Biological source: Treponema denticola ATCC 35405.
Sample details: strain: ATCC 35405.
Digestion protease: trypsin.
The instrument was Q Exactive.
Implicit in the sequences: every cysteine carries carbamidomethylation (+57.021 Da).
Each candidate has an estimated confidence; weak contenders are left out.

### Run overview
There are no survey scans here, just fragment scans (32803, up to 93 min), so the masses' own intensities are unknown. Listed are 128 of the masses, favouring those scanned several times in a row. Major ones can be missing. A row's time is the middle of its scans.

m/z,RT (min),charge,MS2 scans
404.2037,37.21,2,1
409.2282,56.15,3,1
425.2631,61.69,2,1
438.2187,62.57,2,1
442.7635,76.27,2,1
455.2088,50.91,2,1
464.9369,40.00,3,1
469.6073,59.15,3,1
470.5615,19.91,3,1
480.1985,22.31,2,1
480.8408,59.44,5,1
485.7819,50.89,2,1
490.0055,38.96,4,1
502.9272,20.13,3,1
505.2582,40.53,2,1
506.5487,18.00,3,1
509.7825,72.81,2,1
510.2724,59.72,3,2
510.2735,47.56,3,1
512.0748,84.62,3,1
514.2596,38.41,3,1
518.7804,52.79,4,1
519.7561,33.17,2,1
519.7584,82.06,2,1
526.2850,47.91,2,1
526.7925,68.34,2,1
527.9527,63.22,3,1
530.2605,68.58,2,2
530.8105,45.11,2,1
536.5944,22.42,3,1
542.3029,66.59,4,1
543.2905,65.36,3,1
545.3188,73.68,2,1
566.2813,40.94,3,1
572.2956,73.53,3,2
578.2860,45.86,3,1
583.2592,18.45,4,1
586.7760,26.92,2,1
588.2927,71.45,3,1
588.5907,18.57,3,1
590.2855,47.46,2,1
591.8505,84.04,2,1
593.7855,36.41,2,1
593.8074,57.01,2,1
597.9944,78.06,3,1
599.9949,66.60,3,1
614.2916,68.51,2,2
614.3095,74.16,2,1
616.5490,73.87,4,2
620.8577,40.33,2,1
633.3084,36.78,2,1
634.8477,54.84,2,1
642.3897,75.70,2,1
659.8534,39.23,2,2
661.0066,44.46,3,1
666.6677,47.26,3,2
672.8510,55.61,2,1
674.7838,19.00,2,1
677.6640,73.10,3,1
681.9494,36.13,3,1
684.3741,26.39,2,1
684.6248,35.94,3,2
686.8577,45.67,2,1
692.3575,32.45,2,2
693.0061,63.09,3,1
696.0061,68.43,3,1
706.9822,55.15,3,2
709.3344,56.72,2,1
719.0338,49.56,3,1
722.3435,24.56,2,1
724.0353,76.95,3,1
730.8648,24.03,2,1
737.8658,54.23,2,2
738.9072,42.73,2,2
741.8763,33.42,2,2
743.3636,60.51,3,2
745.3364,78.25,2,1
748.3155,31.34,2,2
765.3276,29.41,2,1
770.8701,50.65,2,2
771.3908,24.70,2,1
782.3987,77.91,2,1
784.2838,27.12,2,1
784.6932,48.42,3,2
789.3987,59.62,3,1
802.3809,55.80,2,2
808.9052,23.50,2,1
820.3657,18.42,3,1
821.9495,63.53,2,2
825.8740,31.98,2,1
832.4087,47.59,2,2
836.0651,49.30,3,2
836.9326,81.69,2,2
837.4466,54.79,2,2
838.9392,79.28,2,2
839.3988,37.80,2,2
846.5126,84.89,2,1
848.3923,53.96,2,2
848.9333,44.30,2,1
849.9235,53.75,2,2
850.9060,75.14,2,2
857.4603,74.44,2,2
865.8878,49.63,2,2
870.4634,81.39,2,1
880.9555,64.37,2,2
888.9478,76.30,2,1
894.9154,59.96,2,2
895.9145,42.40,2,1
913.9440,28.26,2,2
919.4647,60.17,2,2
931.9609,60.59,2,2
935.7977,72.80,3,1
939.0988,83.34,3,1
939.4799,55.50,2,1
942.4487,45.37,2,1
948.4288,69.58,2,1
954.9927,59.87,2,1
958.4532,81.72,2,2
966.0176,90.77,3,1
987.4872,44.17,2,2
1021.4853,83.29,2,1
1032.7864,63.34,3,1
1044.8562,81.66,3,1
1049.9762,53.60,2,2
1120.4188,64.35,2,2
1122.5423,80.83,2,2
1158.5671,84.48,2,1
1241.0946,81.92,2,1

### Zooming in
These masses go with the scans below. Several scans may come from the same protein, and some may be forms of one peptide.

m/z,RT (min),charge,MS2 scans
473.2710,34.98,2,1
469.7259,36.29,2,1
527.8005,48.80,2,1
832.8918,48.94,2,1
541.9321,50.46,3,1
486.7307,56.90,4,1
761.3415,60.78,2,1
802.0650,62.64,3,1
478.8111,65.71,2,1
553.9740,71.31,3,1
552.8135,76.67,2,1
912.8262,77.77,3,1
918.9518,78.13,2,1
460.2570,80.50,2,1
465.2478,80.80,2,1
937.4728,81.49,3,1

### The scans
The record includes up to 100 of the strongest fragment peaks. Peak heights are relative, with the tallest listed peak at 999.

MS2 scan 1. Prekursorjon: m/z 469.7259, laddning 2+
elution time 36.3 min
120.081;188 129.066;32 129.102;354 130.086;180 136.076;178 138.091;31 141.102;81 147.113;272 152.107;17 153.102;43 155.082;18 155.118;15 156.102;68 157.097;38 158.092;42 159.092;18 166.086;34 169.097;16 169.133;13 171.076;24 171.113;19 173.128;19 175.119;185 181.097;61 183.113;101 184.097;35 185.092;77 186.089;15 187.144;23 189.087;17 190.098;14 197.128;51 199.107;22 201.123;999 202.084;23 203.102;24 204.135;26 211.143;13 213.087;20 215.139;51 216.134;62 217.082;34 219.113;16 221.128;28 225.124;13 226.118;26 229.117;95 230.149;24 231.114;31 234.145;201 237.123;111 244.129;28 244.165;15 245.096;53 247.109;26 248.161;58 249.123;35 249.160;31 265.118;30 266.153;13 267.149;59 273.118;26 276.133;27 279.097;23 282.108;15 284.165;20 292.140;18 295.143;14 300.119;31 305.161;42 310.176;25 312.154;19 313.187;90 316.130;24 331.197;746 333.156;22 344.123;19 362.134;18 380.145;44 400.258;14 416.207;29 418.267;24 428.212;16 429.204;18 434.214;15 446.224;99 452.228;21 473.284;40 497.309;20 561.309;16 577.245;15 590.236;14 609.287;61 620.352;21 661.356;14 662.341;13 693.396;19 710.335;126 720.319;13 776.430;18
Peak annotations: y1 +K at 147.113, y2 +S at 234.145, y3 +P at 331.197, y4 +D at 446.224, y5 +Y at 609.287, y6 +T at 710.335, b2 +DL at 229.117, y1-H2O at 129.102, y1-NH3 at 130.086, y2-H2O at 216.134, y3-H2O at 313.187, y4-H2O at 428.212, b3-H2O at 312.154, a2 at 201.123, internal-PS-CO at 157.097, internal-PS at 185.092, internal-LT-CO at 187.144, internal-LT-H2O at 197.128, internal-DP at 213.087, internal-LT at 215.139, internal-TY-CO at 237.123, internal-TY-H2O at 247.109, internal-TY at 265.118, internal-YD at 279.097, internal-DPS-H2O at 282.108, internal-DPS at 300.119, internal-TYD-H2O at 362.134, internal-TYD at 380.145, imm(Y) at 136.076
Putative IDs:
- DLTYDPSK: 99%
From: Outer membrane protein assembly factor BamA (TDE_2601, Q73JH4)

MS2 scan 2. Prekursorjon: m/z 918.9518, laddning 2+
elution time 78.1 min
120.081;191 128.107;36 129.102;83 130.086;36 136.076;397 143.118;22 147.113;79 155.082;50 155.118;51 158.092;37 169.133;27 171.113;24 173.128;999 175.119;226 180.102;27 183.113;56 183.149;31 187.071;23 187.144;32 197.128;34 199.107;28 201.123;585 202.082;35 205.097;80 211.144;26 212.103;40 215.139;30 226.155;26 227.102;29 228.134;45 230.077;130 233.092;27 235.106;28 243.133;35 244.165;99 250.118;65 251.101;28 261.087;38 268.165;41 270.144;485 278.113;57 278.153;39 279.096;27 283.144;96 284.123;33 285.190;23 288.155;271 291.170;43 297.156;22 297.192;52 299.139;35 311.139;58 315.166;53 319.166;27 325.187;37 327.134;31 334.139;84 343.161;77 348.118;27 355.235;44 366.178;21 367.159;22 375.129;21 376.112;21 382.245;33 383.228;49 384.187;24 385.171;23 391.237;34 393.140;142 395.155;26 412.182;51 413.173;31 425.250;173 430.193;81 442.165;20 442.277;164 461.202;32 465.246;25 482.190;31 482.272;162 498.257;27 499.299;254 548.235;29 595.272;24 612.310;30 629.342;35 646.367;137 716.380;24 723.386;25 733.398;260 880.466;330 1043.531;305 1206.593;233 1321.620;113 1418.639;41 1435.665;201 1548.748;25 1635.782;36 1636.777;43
Peak annotations: y1 +R at 175.119, y4 +PGL at 442.277, y5 +G at 499.299, y6 +F at 646.367, y7 +S at 733.398, y8 +F at 880.466, y9 +Y at 1043.531, y10 +Y at 1206.593, y11 +D at 1321.620, y12 +N at 1435.665, y13 +I at 1548.748, y14 +S at 1635.782, b2 +SL at 201.123, b3 +S at 288.155, y1-NH3 at 158.092, y4-NH3 at 425.250, y5-NH3 at 482.272, y6-NH3 at 629.342, y12-NH3 at 1418.639, b2-H2O at 183.113, b3-H2O at 270.144, b4-H2O at 383.228, b5-NH3 at 498.257, a2 at 173.128, internal-GL-CO at 143.118, internal-GP at 155.082, internal-GL at 171.113, internal-ND-CO at 202.082, internal-FG at 205.097, internal-GPG at 212.103, internal-IN at 228.134, internal-ND at 230.077, internal-FS at 235.106, internal-DY-CO at 251.101, internal-PGL at 268.165, internal-DY at 279.096, internal-YF-CO at 283.144, internal-SIN-H2O at 297.156, internal-YY-CO at 299.139, internal-YF at 311.139, internal-SIN at 315.166, internal-GPGL at 325.187, internal-YY at 327.134, internal-IND at 343.161, internal-NDY at 393.140, internal-SIND at 430.193, imm(F) at 120.081, imm(Y) at 136.076, y14 iso1 at 1636.777
Putative IDs:
- SLSINDYYFSFGPGLR as its M+1 isotope: 99%
From: Outer membrane protein assembly factor BamA (TDE_2601, Q73JH4)

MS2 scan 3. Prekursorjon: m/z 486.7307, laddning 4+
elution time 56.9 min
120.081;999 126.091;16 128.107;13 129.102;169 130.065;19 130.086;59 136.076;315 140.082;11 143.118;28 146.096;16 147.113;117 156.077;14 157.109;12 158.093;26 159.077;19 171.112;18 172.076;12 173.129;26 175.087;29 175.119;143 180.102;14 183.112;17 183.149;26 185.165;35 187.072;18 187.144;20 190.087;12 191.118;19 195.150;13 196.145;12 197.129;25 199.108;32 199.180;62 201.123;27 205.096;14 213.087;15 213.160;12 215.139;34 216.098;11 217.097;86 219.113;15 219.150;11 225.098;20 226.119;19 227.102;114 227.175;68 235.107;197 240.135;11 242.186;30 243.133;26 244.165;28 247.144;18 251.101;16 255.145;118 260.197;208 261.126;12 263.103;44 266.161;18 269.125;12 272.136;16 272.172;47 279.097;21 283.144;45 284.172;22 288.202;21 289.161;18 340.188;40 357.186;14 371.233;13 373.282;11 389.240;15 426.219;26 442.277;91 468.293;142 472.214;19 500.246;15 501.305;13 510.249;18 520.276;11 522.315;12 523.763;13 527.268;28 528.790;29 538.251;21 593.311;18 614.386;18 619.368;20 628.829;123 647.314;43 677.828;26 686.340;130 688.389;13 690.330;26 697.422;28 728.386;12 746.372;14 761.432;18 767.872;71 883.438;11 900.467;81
Peak annotations: y1 +R at 175.119, y2 +N at 289.161, y3 +H at 426.219, y4 +T at 527.268, y5 +Y at 690.330, y7 +PI at 900.467, y8++ +R at 528.790, y9++ +E at 593.311, y10++ +A at 628.829, y11++ +D at 686.340, y12++ +Y at 767.872, b2 +FD at 263.103, y1-H2O at 157.109, y1-NH3 at 158.093, y2-NH3 at 272.136, y7-NH3 at 883.438, y8-NH3++ at 520.276, y11-NH3++ at 677.828, a2 at 235.107, internal-DA-CO at 159.077, internal-DA at 187.072, internal-YD-CO at 251.101, internal-YD at 279.097, internal-AER at 357.186, internal-DAER at 472.214, imm(F) at 120.081, imm(Y) at 136.076
Putative IDs:
- FDFYDAERPIYTHNR: 99%
From: Glucose-1-phosphate adenylyltransferase (glgC, Q73L30)

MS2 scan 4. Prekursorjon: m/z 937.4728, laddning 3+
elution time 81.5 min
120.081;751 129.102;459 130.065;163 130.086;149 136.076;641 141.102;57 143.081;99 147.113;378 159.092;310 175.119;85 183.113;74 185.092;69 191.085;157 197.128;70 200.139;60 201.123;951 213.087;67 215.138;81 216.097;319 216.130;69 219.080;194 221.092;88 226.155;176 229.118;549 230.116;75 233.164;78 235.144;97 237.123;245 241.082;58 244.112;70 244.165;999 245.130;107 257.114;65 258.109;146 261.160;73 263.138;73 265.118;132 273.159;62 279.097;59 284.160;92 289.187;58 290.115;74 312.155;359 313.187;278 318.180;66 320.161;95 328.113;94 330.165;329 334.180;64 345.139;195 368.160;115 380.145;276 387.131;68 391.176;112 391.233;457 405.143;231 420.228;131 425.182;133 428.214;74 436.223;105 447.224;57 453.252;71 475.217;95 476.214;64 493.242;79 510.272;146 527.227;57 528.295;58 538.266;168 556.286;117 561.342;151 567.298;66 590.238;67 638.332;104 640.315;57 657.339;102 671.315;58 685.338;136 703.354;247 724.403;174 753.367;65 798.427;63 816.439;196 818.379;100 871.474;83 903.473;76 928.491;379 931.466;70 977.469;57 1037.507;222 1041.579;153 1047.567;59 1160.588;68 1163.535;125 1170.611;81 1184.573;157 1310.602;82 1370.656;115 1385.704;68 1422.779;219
Peak annotations: y1 +K at 147.113, y2 +P at 244.165, y3 +F at 391.233, y5 +GL at 561.342, y6 +Y at 724.403, y7 +F at 871.474, y8 +G at 928.491, y9 +I at 1041.579, y10 +E at 1170.611, y12 +SQ at 1385.704, b2 +DL at 229.118, b3 +T at 330.165, b10 at 1163.535, b11 +F at 1310.602, y1-H2O at 129.102, y1-NH3 at 130.086, y2-H2O at 226.155, b3-H2O at 312.155, b4-H2O at 475.217, a2 at 201.123, internal-PS at 185.092, internal-LT-H2O at 197.128, internal-DP at 213.087, internal-LT at 215.138, internal-SQ at 216.097, internal-YG at 221.092, internal-FL-CO at 233.164, internal-TY-CO at 237.123, internal-FP at 245.130, internal-QE at 258.109, internal-FL at 261.160, internal-TY at 265.118, internal-YD at 279.097, internal-PSK at 313.187, internal-IGF at 318.180, internal-SQE at 345.139, internal-GFY at 368.160, internal-TYD at 380.145, internal-GWF at 391.176, internal-GFYG at 425.182, internal-DPSK at 428.214, internal-EIGF at 447.224, internal-PSKGW at 556.286, internal-PSKGWF at 703.354, imm(F) at 120.081, imm(Y) at 136.076, imm(W) at 159.092
Putative IDs:
- DLTYDPSKGWFLSQEIGFYGLFPK as its M+2 isotope: 99%
From: Outer membrane protein assembly factor BamA (TDE_2601, Q73JH4)

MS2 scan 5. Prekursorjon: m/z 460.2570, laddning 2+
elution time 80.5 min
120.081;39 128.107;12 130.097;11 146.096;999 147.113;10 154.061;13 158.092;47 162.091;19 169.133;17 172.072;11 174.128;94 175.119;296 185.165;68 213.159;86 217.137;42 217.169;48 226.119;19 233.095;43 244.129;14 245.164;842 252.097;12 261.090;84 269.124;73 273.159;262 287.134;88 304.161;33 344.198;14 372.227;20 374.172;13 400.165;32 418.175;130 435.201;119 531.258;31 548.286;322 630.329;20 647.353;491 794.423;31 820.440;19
Peak annotations: -
Putative IDs: unidentified

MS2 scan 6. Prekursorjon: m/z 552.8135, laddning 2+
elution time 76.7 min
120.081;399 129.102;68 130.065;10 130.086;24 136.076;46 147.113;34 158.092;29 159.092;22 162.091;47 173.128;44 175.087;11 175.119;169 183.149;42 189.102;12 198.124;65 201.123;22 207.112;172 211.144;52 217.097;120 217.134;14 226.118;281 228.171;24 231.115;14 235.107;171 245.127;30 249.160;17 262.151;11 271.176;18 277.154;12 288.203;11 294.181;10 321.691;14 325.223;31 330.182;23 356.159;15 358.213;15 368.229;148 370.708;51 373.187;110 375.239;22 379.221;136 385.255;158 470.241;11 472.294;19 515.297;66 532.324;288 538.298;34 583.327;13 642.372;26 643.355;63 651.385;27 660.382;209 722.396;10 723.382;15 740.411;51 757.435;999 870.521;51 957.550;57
Peak annotations: y1 +R at 175.119, y2 +L at 288.203, y3 +P at 385.255, y4 +F at 532.324, y5 +Q at 660.382, y6 +P at 757.435, y6++ at 379.221, y7 +I at 870.521, y8 +S at 957.550, b2 +FS at 235.107, y1-NH3 at 158.092, y2-NH3 at 271.176, y3-NH3 at 368.229, y4-NH3 at 515.297, y5-NH3 at 643.355, y6-NH3 at 740.411, y6-NH3++ at 370.708, b2-H2O at 217.097, b3-H2O at 330.182, a2 at 207.112, internal-SI-CO at 173.128, internal-IP-CO at 183.149, internal-PQ-CO at 198.124, internal-SI at 201.123, internal-IP at 211.144, internal-FP-CO at 217.134, internal-PQ at 226.118, internal-FP at 245.127, internal-FPL at 358.213, internal-PQF at 373.187, internal-PQFP at 470.241, internal-PQFPL at 583.327, imm(F) at 120.081
Putative IDs:
- FSIPQFPLR: 99%
From: Outer membrane protein assembly factor BamA (TDE_2601, Q73JH4)

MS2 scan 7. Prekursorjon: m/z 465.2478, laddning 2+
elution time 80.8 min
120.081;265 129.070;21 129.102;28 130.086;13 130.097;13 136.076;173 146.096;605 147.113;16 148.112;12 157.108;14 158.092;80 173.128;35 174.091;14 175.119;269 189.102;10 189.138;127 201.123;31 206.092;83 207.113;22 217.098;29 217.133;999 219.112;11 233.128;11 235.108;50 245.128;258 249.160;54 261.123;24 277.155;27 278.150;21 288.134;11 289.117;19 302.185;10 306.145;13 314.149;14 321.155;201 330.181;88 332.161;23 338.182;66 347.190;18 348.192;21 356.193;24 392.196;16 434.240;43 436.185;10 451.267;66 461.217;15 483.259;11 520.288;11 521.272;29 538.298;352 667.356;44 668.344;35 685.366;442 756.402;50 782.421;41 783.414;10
Peak annotations: -
Putative IDs: unknown

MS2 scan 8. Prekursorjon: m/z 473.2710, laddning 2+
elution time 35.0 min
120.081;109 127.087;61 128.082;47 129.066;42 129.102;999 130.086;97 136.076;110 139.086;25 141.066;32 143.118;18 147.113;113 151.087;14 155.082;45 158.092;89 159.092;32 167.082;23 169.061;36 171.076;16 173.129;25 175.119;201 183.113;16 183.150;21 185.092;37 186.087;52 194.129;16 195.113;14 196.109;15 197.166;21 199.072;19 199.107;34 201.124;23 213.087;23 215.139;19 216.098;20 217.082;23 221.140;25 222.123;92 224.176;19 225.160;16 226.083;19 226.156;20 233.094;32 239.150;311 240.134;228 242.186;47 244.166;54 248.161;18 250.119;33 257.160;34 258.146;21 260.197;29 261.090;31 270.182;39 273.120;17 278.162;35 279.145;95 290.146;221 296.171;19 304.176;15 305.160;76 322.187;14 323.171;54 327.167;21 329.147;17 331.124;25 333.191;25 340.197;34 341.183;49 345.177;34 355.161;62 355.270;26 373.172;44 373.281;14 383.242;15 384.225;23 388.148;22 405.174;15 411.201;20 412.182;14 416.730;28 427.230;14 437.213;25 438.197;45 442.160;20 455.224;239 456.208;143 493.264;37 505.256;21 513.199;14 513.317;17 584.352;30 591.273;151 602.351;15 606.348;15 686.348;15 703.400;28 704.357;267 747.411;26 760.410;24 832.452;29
Peak annotations: y1 +R at 175.119, y2 +D at 290.146, y3 +D at 405.174, y5 +SV at 591.273, y6 +L at 704.357, y7 +K at 832.452, y7++ at 416.730, b2 +IK at 242.186, b3 +L at 355.270, y1-NH3 at 158.092, y2-NH3 at 273.120, y3-NH3 at 388.148, y6-H2O at 686.348, b2-H2O at 224.176, b2-NH3 at 225.160
Putative IDs:
- IKLSVDDR: 99%
From: Outer membrane protein assembly factor BamA (TDE_2601, Q73JH4)

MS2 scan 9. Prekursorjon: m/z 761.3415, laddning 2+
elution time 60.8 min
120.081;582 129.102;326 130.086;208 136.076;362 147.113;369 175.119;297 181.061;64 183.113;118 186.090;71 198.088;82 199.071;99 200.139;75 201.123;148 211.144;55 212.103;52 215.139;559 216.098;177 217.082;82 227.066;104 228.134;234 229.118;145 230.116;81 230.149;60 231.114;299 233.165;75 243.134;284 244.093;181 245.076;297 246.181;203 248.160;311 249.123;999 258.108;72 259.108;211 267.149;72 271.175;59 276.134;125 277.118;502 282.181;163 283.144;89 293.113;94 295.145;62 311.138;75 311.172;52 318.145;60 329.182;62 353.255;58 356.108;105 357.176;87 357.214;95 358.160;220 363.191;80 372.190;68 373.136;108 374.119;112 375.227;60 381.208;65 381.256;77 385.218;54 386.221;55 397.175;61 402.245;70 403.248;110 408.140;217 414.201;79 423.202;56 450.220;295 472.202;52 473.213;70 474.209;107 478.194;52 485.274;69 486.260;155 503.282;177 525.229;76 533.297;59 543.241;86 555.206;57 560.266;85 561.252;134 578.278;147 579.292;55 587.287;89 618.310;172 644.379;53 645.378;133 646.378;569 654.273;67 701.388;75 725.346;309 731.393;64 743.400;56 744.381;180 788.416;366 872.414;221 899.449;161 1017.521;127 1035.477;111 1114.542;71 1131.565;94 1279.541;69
Peak annotations: y1 +K at 147.113, y2 +T at 248.160, y3 +D at 363.191, y4 +S at 450.220, y5 +Q at 578.278, y6 +F at 725.346, y7 +F at 872.414, y8 +Y at 1035.477, y10 +DE at 1279.541, b2 +IE at 243.134, b3 +D at 358.160, y1-H2O at 129.102, y1-NH3 at 130.086, y2-H2O at 230.149, y5-H2O at 560.266, y5-NH3 at 561.252, a2 at 215.139, internal-EDE-H2O at 356.108, internal-EDE at 374.119, internal-DEY at 408.140, internal-FFQ at 423.202, internal-FQSD at 478.194, internal-DEYF at 555.206, imm(F) at 120.081, imm(Y) at 136.076
Putative IDs:
- IEDEYFFQSDTK: 99%
From: Outer membrane protein assembly factor BamA (TDE_2601, Q73JH4)
Probable co-eluting peptide: EFLNTQGLDQEVK (2+), giving y2 at 246.181, b2 at 277.118, y3 at 375.227, y4 at 503.282, y5 at 618.310, y6 at 731.393, y7 at 788.416, y9 at 1017.521, y10 at 1131.565

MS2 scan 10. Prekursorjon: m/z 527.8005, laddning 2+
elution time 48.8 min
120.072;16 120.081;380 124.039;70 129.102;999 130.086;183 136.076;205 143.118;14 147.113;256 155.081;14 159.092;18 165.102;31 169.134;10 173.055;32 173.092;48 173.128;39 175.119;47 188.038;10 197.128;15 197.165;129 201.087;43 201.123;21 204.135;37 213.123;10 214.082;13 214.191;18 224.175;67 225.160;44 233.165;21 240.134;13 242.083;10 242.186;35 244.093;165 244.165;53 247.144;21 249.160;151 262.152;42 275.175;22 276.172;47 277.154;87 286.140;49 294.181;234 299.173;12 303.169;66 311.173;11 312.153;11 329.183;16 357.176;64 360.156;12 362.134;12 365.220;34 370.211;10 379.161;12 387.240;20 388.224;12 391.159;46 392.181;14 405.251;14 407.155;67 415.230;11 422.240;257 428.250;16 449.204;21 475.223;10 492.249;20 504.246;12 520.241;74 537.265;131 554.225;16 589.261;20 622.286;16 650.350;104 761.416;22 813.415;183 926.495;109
Peak annotations: y1 +K at 147.113, y2 +F at 294.181, y3 +A at 365.220, y4 +G at 422.240, y5 +D at 537.265, y6 +I at 650.350, y7 +Y at 813.415, y8 +L at 926.495, b2 +KL at 242.186, b3 +Y at 405.251, b7 at 761.416, y1-H2O at 129.102, y1-NH3 at 130.086, y2-H2O at 276.172, y2-NH3 at 277.154, y5-NH3 at 520.241, b2-H2O at 224.175, b2-NH3 at 225.160, b3-H2O at 387.240, b3-NH3 at 388.224, a2 at 214.191, internal-DG at 173.055, internal-DGA at 244.093, internal-IDG at 286.140, internal-IDGA at 357.176, internal-DGAF at 391.159, internal-YID at 392.181, internal-YIDG at 449.204, imm(F) at 120.081, imm(Y) at 136.076
Putative IDs:
- KLYIDGAFK: 99%
From: Outer membrane protein assembly factor BamA (TDE_2601, Q73JH4)

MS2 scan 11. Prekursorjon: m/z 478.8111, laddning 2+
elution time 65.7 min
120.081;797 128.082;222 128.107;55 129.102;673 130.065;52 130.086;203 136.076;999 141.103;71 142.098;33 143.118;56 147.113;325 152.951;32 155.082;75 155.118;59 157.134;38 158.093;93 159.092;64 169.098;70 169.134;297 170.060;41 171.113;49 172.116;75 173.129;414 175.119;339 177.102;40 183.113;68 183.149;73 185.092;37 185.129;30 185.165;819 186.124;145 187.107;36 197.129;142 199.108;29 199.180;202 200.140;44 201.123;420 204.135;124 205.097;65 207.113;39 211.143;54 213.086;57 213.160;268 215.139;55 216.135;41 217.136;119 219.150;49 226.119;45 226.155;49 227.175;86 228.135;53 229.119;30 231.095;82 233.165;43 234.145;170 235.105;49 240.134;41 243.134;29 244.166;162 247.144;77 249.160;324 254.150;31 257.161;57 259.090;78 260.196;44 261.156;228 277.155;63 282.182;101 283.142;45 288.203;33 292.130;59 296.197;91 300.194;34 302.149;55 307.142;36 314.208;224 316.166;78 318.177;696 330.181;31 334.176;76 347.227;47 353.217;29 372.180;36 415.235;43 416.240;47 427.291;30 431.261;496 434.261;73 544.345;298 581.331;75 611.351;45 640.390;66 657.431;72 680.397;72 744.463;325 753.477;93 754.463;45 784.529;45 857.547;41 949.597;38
Peak annotations: y1 +K at 147.113, y2 +G at 204.135, y3 +G at 261.156, y4 +G at 318.177, y5 +L at 431.261, y5++ at 216.135, y6 +I at 544.345, y7 +I at 657.431, y8 +S at 744.463, y9 +L at 857.547, b2 +VL at 213.160, b3 +S at 300.194, y1-H2O at 129.102, y1-NH3 at 130.086, y2-H2O at 186.124, y2-NH3 at 187.107, b3-H2O at 282.182, a2 at 185.165, internal-LGG at 228.135, internal-LSI-H2O at 296.197, internal-LSI at 314.208, internal-LSII at 427.291
Putative IDs:
- VLSIILGGGK: 99%
From: Glucose-1-phosphate adenylyltransferase (glgC, Q73L30)

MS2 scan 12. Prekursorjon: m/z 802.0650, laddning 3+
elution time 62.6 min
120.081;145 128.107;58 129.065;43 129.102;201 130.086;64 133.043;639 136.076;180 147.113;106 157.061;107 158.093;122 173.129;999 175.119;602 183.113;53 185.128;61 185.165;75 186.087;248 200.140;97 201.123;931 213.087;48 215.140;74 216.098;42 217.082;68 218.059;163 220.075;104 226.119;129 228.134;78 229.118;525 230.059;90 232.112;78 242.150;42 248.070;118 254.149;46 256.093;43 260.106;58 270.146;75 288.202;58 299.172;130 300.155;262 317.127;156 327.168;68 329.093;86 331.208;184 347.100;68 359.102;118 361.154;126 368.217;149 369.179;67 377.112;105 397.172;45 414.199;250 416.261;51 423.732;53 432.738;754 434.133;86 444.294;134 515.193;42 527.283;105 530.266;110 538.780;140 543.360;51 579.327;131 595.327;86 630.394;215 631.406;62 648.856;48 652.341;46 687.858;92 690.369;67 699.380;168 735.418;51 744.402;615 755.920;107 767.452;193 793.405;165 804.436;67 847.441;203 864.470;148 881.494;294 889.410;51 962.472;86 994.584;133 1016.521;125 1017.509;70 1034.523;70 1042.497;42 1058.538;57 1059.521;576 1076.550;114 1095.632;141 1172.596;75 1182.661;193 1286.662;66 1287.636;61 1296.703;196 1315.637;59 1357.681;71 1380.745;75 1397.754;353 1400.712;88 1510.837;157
Peak annotations: y1 +R at 175.119, y3 +GV at 331.208, y4 +I at 444.294, y5 +V at 543.360, y6 +S at 630.394, y7 +H at 767.452, y8 +N at 881.494, y9 +I at 994.584, y10 +T at 1095.632, y11 +S at 1182.661, y12 +N at 1296.703, y12++ at 648.856, y13 +T at 1397.754, y13++ at 699.380, y14 +I at 1510.837, y14++ at 755.920, b2 +SI at 201.123, b3 +C at 361.154, y1-NH3 at 158.093, y8-NH3 at 864.470, y8-NH3++ at 432.738, y13-H2O++ at 690.369, b2-H2O at 183.113, a2 at 173.129, internal-IN-CO at 200.140, internal-IT at 215.140, internal-TN at 216.098, internal-SE at 217.082, internal-GC at 218.059, internal-CS-CO at 220.075, internal-IN at 228.134, internal-CS-H2O at 230.059, internal-CV-CO at 232.112, internal-CS at 248.070, internal-CV at 260.106, internal-GCV at 317.127, internal-EGC-H2O at 329.093, internal-EGC at 347.100, internal-CSE-H2O at 359.102, internal-CSE at 377.112, internal-CSEG at 434.133, imm(C(cam)) at 133.043
Putative IDs:
- SICSEGCVITNSTINHSVIGVR as its M+1 isotope: 99%
From: Glucose-1-phosphate adenylyltransferase (glgC, Q73L30)

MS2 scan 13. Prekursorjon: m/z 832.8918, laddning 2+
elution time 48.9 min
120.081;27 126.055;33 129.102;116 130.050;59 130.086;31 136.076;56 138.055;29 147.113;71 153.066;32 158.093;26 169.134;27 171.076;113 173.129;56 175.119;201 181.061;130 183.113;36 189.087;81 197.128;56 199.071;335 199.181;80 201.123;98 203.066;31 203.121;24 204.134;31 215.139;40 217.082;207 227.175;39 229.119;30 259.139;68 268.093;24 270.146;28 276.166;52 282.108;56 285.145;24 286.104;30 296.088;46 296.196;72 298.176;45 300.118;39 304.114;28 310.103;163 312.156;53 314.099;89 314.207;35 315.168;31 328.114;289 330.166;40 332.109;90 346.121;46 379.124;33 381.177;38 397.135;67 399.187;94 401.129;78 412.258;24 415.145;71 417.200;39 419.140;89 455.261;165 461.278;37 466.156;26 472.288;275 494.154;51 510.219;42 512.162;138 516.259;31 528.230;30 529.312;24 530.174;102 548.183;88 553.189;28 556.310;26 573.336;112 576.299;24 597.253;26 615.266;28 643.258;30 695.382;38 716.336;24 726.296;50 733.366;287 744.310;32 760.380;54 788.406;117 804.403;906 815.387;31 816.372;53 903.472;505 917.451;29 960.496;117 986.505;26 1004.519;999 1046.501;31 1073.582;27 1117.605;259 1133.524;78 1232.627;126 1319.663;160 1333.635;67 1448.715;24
Peak annotations: y1 +R at 175.119, y2 +T at 276.166, y4 +PV at 472.288, y5 +T at 573.336, y6 +C at 733.366, y7 +A at 804.403, y8 +V at 903.472, y9 +T at 1004.519, y10 +I at 1117.605, y11 +D at 1232.627, y12 +S at 1319.663, y13 +E at 1448.715, b2 +ES at 217.082, b3 +E at 346.121, b5 +SD at 548.183, y1-NH3 at 158.093, y2-NH3 at 259.139, y4-NH3 at 455.261, y5-NH3 at 556.310, y6-NH3 at 716.336, y9-H2O at 986.505, b2-H2O at 199.071, b3-H2O at 328.114, b4-H2O at 415.145, b5-H2O at 530.174, b6-H2O at 643.258, b7-H2O at 744.310, a2 at 189.087, internal-PV-CO at 169.134, internal-TV-CO at 173.129, internal-TV-H2O at 183.113, internal-PV at 197.128, internal-TV at 201.123, internal-SD at 203.066, internal-IT at 215.139, internal-DI at 229.119, internal-SES-H2O at 286.104, internal-ITV-H2O at 296.196, internal-TPV at 298.176, internal-SES at 304.114, internal-DIT-H2O at 312.156, internal-ESD-H2O at 314.099, internal-ITV at 314.207, internal-DIT at 330.166, internal-ESD at 332.109, internal-SDIT at 417.200, internal-SESD at 419.140
Putative IDs:
- ESESDITVACTPVTR: 99%
From: Glucose-1-phosphate adenylyltransferase (glgC, Q73L30)

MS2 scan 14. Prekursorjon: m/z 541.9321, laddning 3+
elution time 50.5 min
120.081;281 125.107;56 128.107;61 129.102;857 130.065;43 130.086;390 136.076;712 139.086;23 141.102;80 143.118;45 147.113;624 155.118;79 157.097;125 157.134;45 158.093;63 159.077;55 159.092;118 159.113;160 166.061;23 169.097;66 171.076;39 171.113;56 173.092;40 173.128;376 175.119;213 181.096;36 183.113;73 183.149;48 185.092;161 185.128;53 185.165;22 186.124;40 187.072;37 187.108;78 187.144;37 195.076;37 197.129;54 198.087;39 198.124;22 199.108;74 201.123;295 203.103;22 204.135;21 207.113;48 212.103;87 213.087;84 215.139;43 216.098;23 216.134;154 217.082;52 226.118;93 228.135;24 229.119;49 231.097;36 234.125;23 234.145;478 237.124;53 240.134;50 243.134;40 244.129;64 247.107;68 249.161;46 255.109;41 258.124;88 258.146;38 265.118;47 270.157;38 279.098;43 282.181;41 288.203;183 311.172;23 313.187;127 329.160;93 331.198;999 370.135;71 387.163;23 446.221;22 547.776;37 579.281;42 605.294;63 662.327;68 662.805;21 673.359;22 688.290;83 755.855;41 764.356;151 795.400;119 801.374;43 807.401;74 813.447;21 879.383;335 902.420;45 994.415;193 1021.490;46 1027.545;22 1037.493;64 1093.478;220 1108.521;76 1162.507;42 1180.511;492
Relative to scan 1, this peptide measures about 685.34 Da heavier. Recurring here: that scan's y1, y2, y3 and y4.
Peak annotations: y1 +K at 147.113, y2 +S at 234.145, y3 +P at 331.198, y4 +D at 446.221, y9++ at 547.776, y10++ +D at 605.294, y11++ +D at 662.805, y13++ +SV at 755.855, b2 +LS at 201.123, b7 at 801.374, y1-H2O at 129.102, y1-NH3 at 130.086, y2-H2O at 216.134, y3-H2O at 313.187, y3-H2O++ at 157.097, b2-H2O at 183.113, b3-H2O at 282.181, a2 at 173.128, internal-SV-CO at 159.113, internal-SV-H2O at 169.097, internal-PS at 185.092, internal-SV at 187.108, internal-LT-CO at 187.144, internal-LT-H2O at 197.129, internal-DP at 213.087, internal-LT at 215.139, internal-DL at 229.119, internal-TY-CO at 237.124, internal-TY-H2O at 247.107, internal-TY at 265.118, internal-YD at 279.098, internal-DDR at 387.163, imm(Y) at 136.076
Putative IDs:
- LSVDDRDLTYDPSK: 99%
From: Outer membrane protein assembly factor BamA (TDE_2601, Q73JH4)

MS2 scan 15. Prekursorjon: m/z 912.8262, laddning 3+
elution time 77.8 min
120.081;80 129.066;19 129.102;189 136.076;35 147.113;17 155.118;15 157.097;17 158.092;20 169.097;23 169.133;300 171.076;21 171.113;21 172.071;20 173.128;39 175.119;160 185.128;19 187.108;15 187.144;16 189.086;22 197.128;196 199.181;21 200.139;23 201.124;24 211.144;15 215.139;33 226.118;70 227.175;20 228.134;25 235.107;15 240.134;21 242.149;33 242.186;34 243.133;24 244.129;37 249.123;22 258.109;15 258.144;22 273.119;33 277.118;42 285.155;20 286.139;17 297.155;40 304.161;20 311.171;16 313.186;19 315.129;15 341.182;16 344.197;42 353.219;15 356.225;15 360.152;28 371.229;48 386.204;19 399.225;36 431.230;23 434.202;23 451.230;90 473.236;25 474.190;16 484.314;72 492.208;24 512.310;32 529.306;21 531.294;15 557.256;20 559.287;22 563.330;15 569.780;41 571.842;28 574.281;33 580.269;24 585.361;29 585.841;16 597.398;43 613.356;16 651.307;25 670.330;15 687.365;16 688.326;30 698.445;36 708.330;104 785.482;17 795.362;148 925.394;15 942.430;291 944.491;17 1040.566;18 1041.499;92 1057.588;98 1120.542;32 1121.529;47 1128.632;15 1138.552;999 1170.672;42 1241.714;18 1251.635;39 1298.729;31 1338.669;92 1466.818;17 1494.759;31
Peak annotations: -
Putative IDs: unidentified

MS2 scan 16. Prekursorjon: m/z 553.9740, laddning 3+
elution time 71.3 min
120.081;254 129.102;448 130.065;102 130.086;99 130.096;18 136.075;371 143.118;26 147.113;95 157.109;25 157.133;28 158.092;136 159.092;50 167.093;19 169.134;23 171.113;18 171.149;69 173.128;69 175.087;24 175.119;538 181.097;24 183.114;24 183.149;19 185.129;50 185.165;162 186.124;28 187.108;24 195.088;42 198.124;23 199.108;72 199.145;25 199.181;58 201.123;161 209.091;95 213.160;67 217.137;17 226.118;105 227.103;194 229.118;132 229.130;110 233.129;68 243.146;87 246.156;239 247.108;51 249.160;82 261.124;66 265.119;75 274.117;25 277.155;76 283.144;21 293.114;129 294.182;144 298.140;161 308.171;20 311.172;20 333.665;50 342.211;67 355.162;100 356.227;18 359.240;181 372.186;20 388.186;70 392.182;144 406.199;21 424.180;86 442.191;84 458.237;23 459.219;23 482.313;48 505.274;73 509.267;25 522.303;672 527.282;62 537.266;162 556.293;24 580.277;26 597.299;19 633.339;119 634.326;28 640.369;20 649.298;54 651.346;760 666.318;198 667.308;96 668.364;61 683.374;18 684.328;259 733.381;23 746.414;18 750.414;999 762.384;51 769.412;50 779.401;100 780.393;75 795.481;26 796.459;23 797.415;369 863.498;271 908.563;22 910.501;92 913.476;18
Peak annotations: y1 +R at 175.119, y2 +A at 246.156, y3 +L at 359.240, y4 +Y at 522.303, y5 +E at 651.346, y6 +V at 750.414, y7 +I at 863.498, b2 +NK at 243.146, b6 at 597.299, b7 +S at 684.328, b8 +L at 797.415, b9 +I at 910.501, y1-H2O at 157.109, y1-NH3 at 158.092, y2-NH3 at 229.130, y3-NH3 at 342.211, y4-NH3 at 505.274, y5-H2O at 633.339, y5-NH3 at 634.326, y6-NH3 at 733.381, b2-NH3 at 226.118, b6-NH3 at 580.277, b7-H2O at 666.318, b7-NH3 at 667.308, b7-H2O++ at 333.665, b8-H2O at 779.401, b8-NH3 at 780.393, internal-LA-CO at 157.133, internal-SL-CO at 173.128, internal-SL-H2O at 183.114, internal-LA at 185.129, internal-IV-CO at 185.165, internal-PE-CO at 199.108, internal-SL at 201.123, internal-PE-H2O at 209.091, internal-IV at 213.160, internal-PE at 227.103, internal-VE at 229.118, internal-YL-CO at 249.160, internal-EY-CO at 265.119, internal-YL at 277.155, internal-EY at 293.114, internal-PEA at 298.140, internal-PEAG at 355.162, internal-EYL-H2O at 388.186, internal-VEY at 392.182, internal-EYL at 406.199, internal-PEAGS at 442.191, imm(Y) at 136.075
Putative IDs:
- NKPEAGSLIVEYLAR: 98%
From: Uncharacterized protein (TDE_0528, Q73QB5)

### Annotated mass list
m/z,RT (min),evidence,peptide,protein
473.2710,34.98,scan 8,IKLSVDDR,Outer membrane protein assembly factor BamA (Q73JH4)
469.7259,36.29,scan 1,DLTYDPSK,Outer membrane protein assembly factor BamA (Q73JH4)
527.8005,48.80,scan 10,KLYIDGAFK,Outer membrane protein assembly factor BamA (Q73JH4)
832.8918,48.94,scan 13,ESESDITVACTPVTR,glgC
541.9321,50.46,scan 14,LSVDDRDLTYDPSK,Outer membrane protein assembly factor BamA (Q73JH4)
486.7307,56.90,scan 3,FDFYDAERPIYTHNR,glgC
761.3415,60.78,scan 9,IEDEYFFQSDTK,Outer membrane protein assembly factor BamA (Q73JH4)
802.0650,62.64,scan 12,SICSEGCVITNSTINHSVIGVR as its M+1 isotope,glgC
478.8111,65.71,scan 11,VLSIILGGGK,glgC
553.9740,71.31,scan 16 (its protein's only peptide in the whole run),NKPEAGSLIVEYLAR,Uncharacterized protein (Q73QB5) (rests on one peptide)
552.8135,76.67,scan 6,FSIPQFPLR,Outer membrane protein assembly factor BamA (Q73JH4)
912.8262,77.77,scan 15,unassigned,-
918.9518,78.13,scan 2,SLSINDYYFSFGPGLR as its M+1 isotope,Outer membrane protein assembly factor BamA (Q73JH4)
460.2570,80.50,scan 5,unassigned,-
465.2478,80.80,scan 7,unassigned,-
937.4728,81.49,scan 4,DLTYDPSKGWFLSQEIGFYGLFPK as its M+2 isotope,Outer membrane protein assembly factor BamA (Q73JH4)

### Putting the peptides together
- Scans 1, 2, 4, 6, 8, 9, 10 and 14: 8 peptides of Outer membrane protein assembly factor BamA (TDE_2601, Q73JH4). These scans cover residues 612-655, 699-707 and 759-783 of its 818 residues.
- Scans 3, 11, 12 and 13: 4 peptides of Glucose-1-phosphate adenylyltransferase (glgC, Q73L30). These scans cover residues 4-13, 141-155, 277-291 and 306-327 of its 424 residues.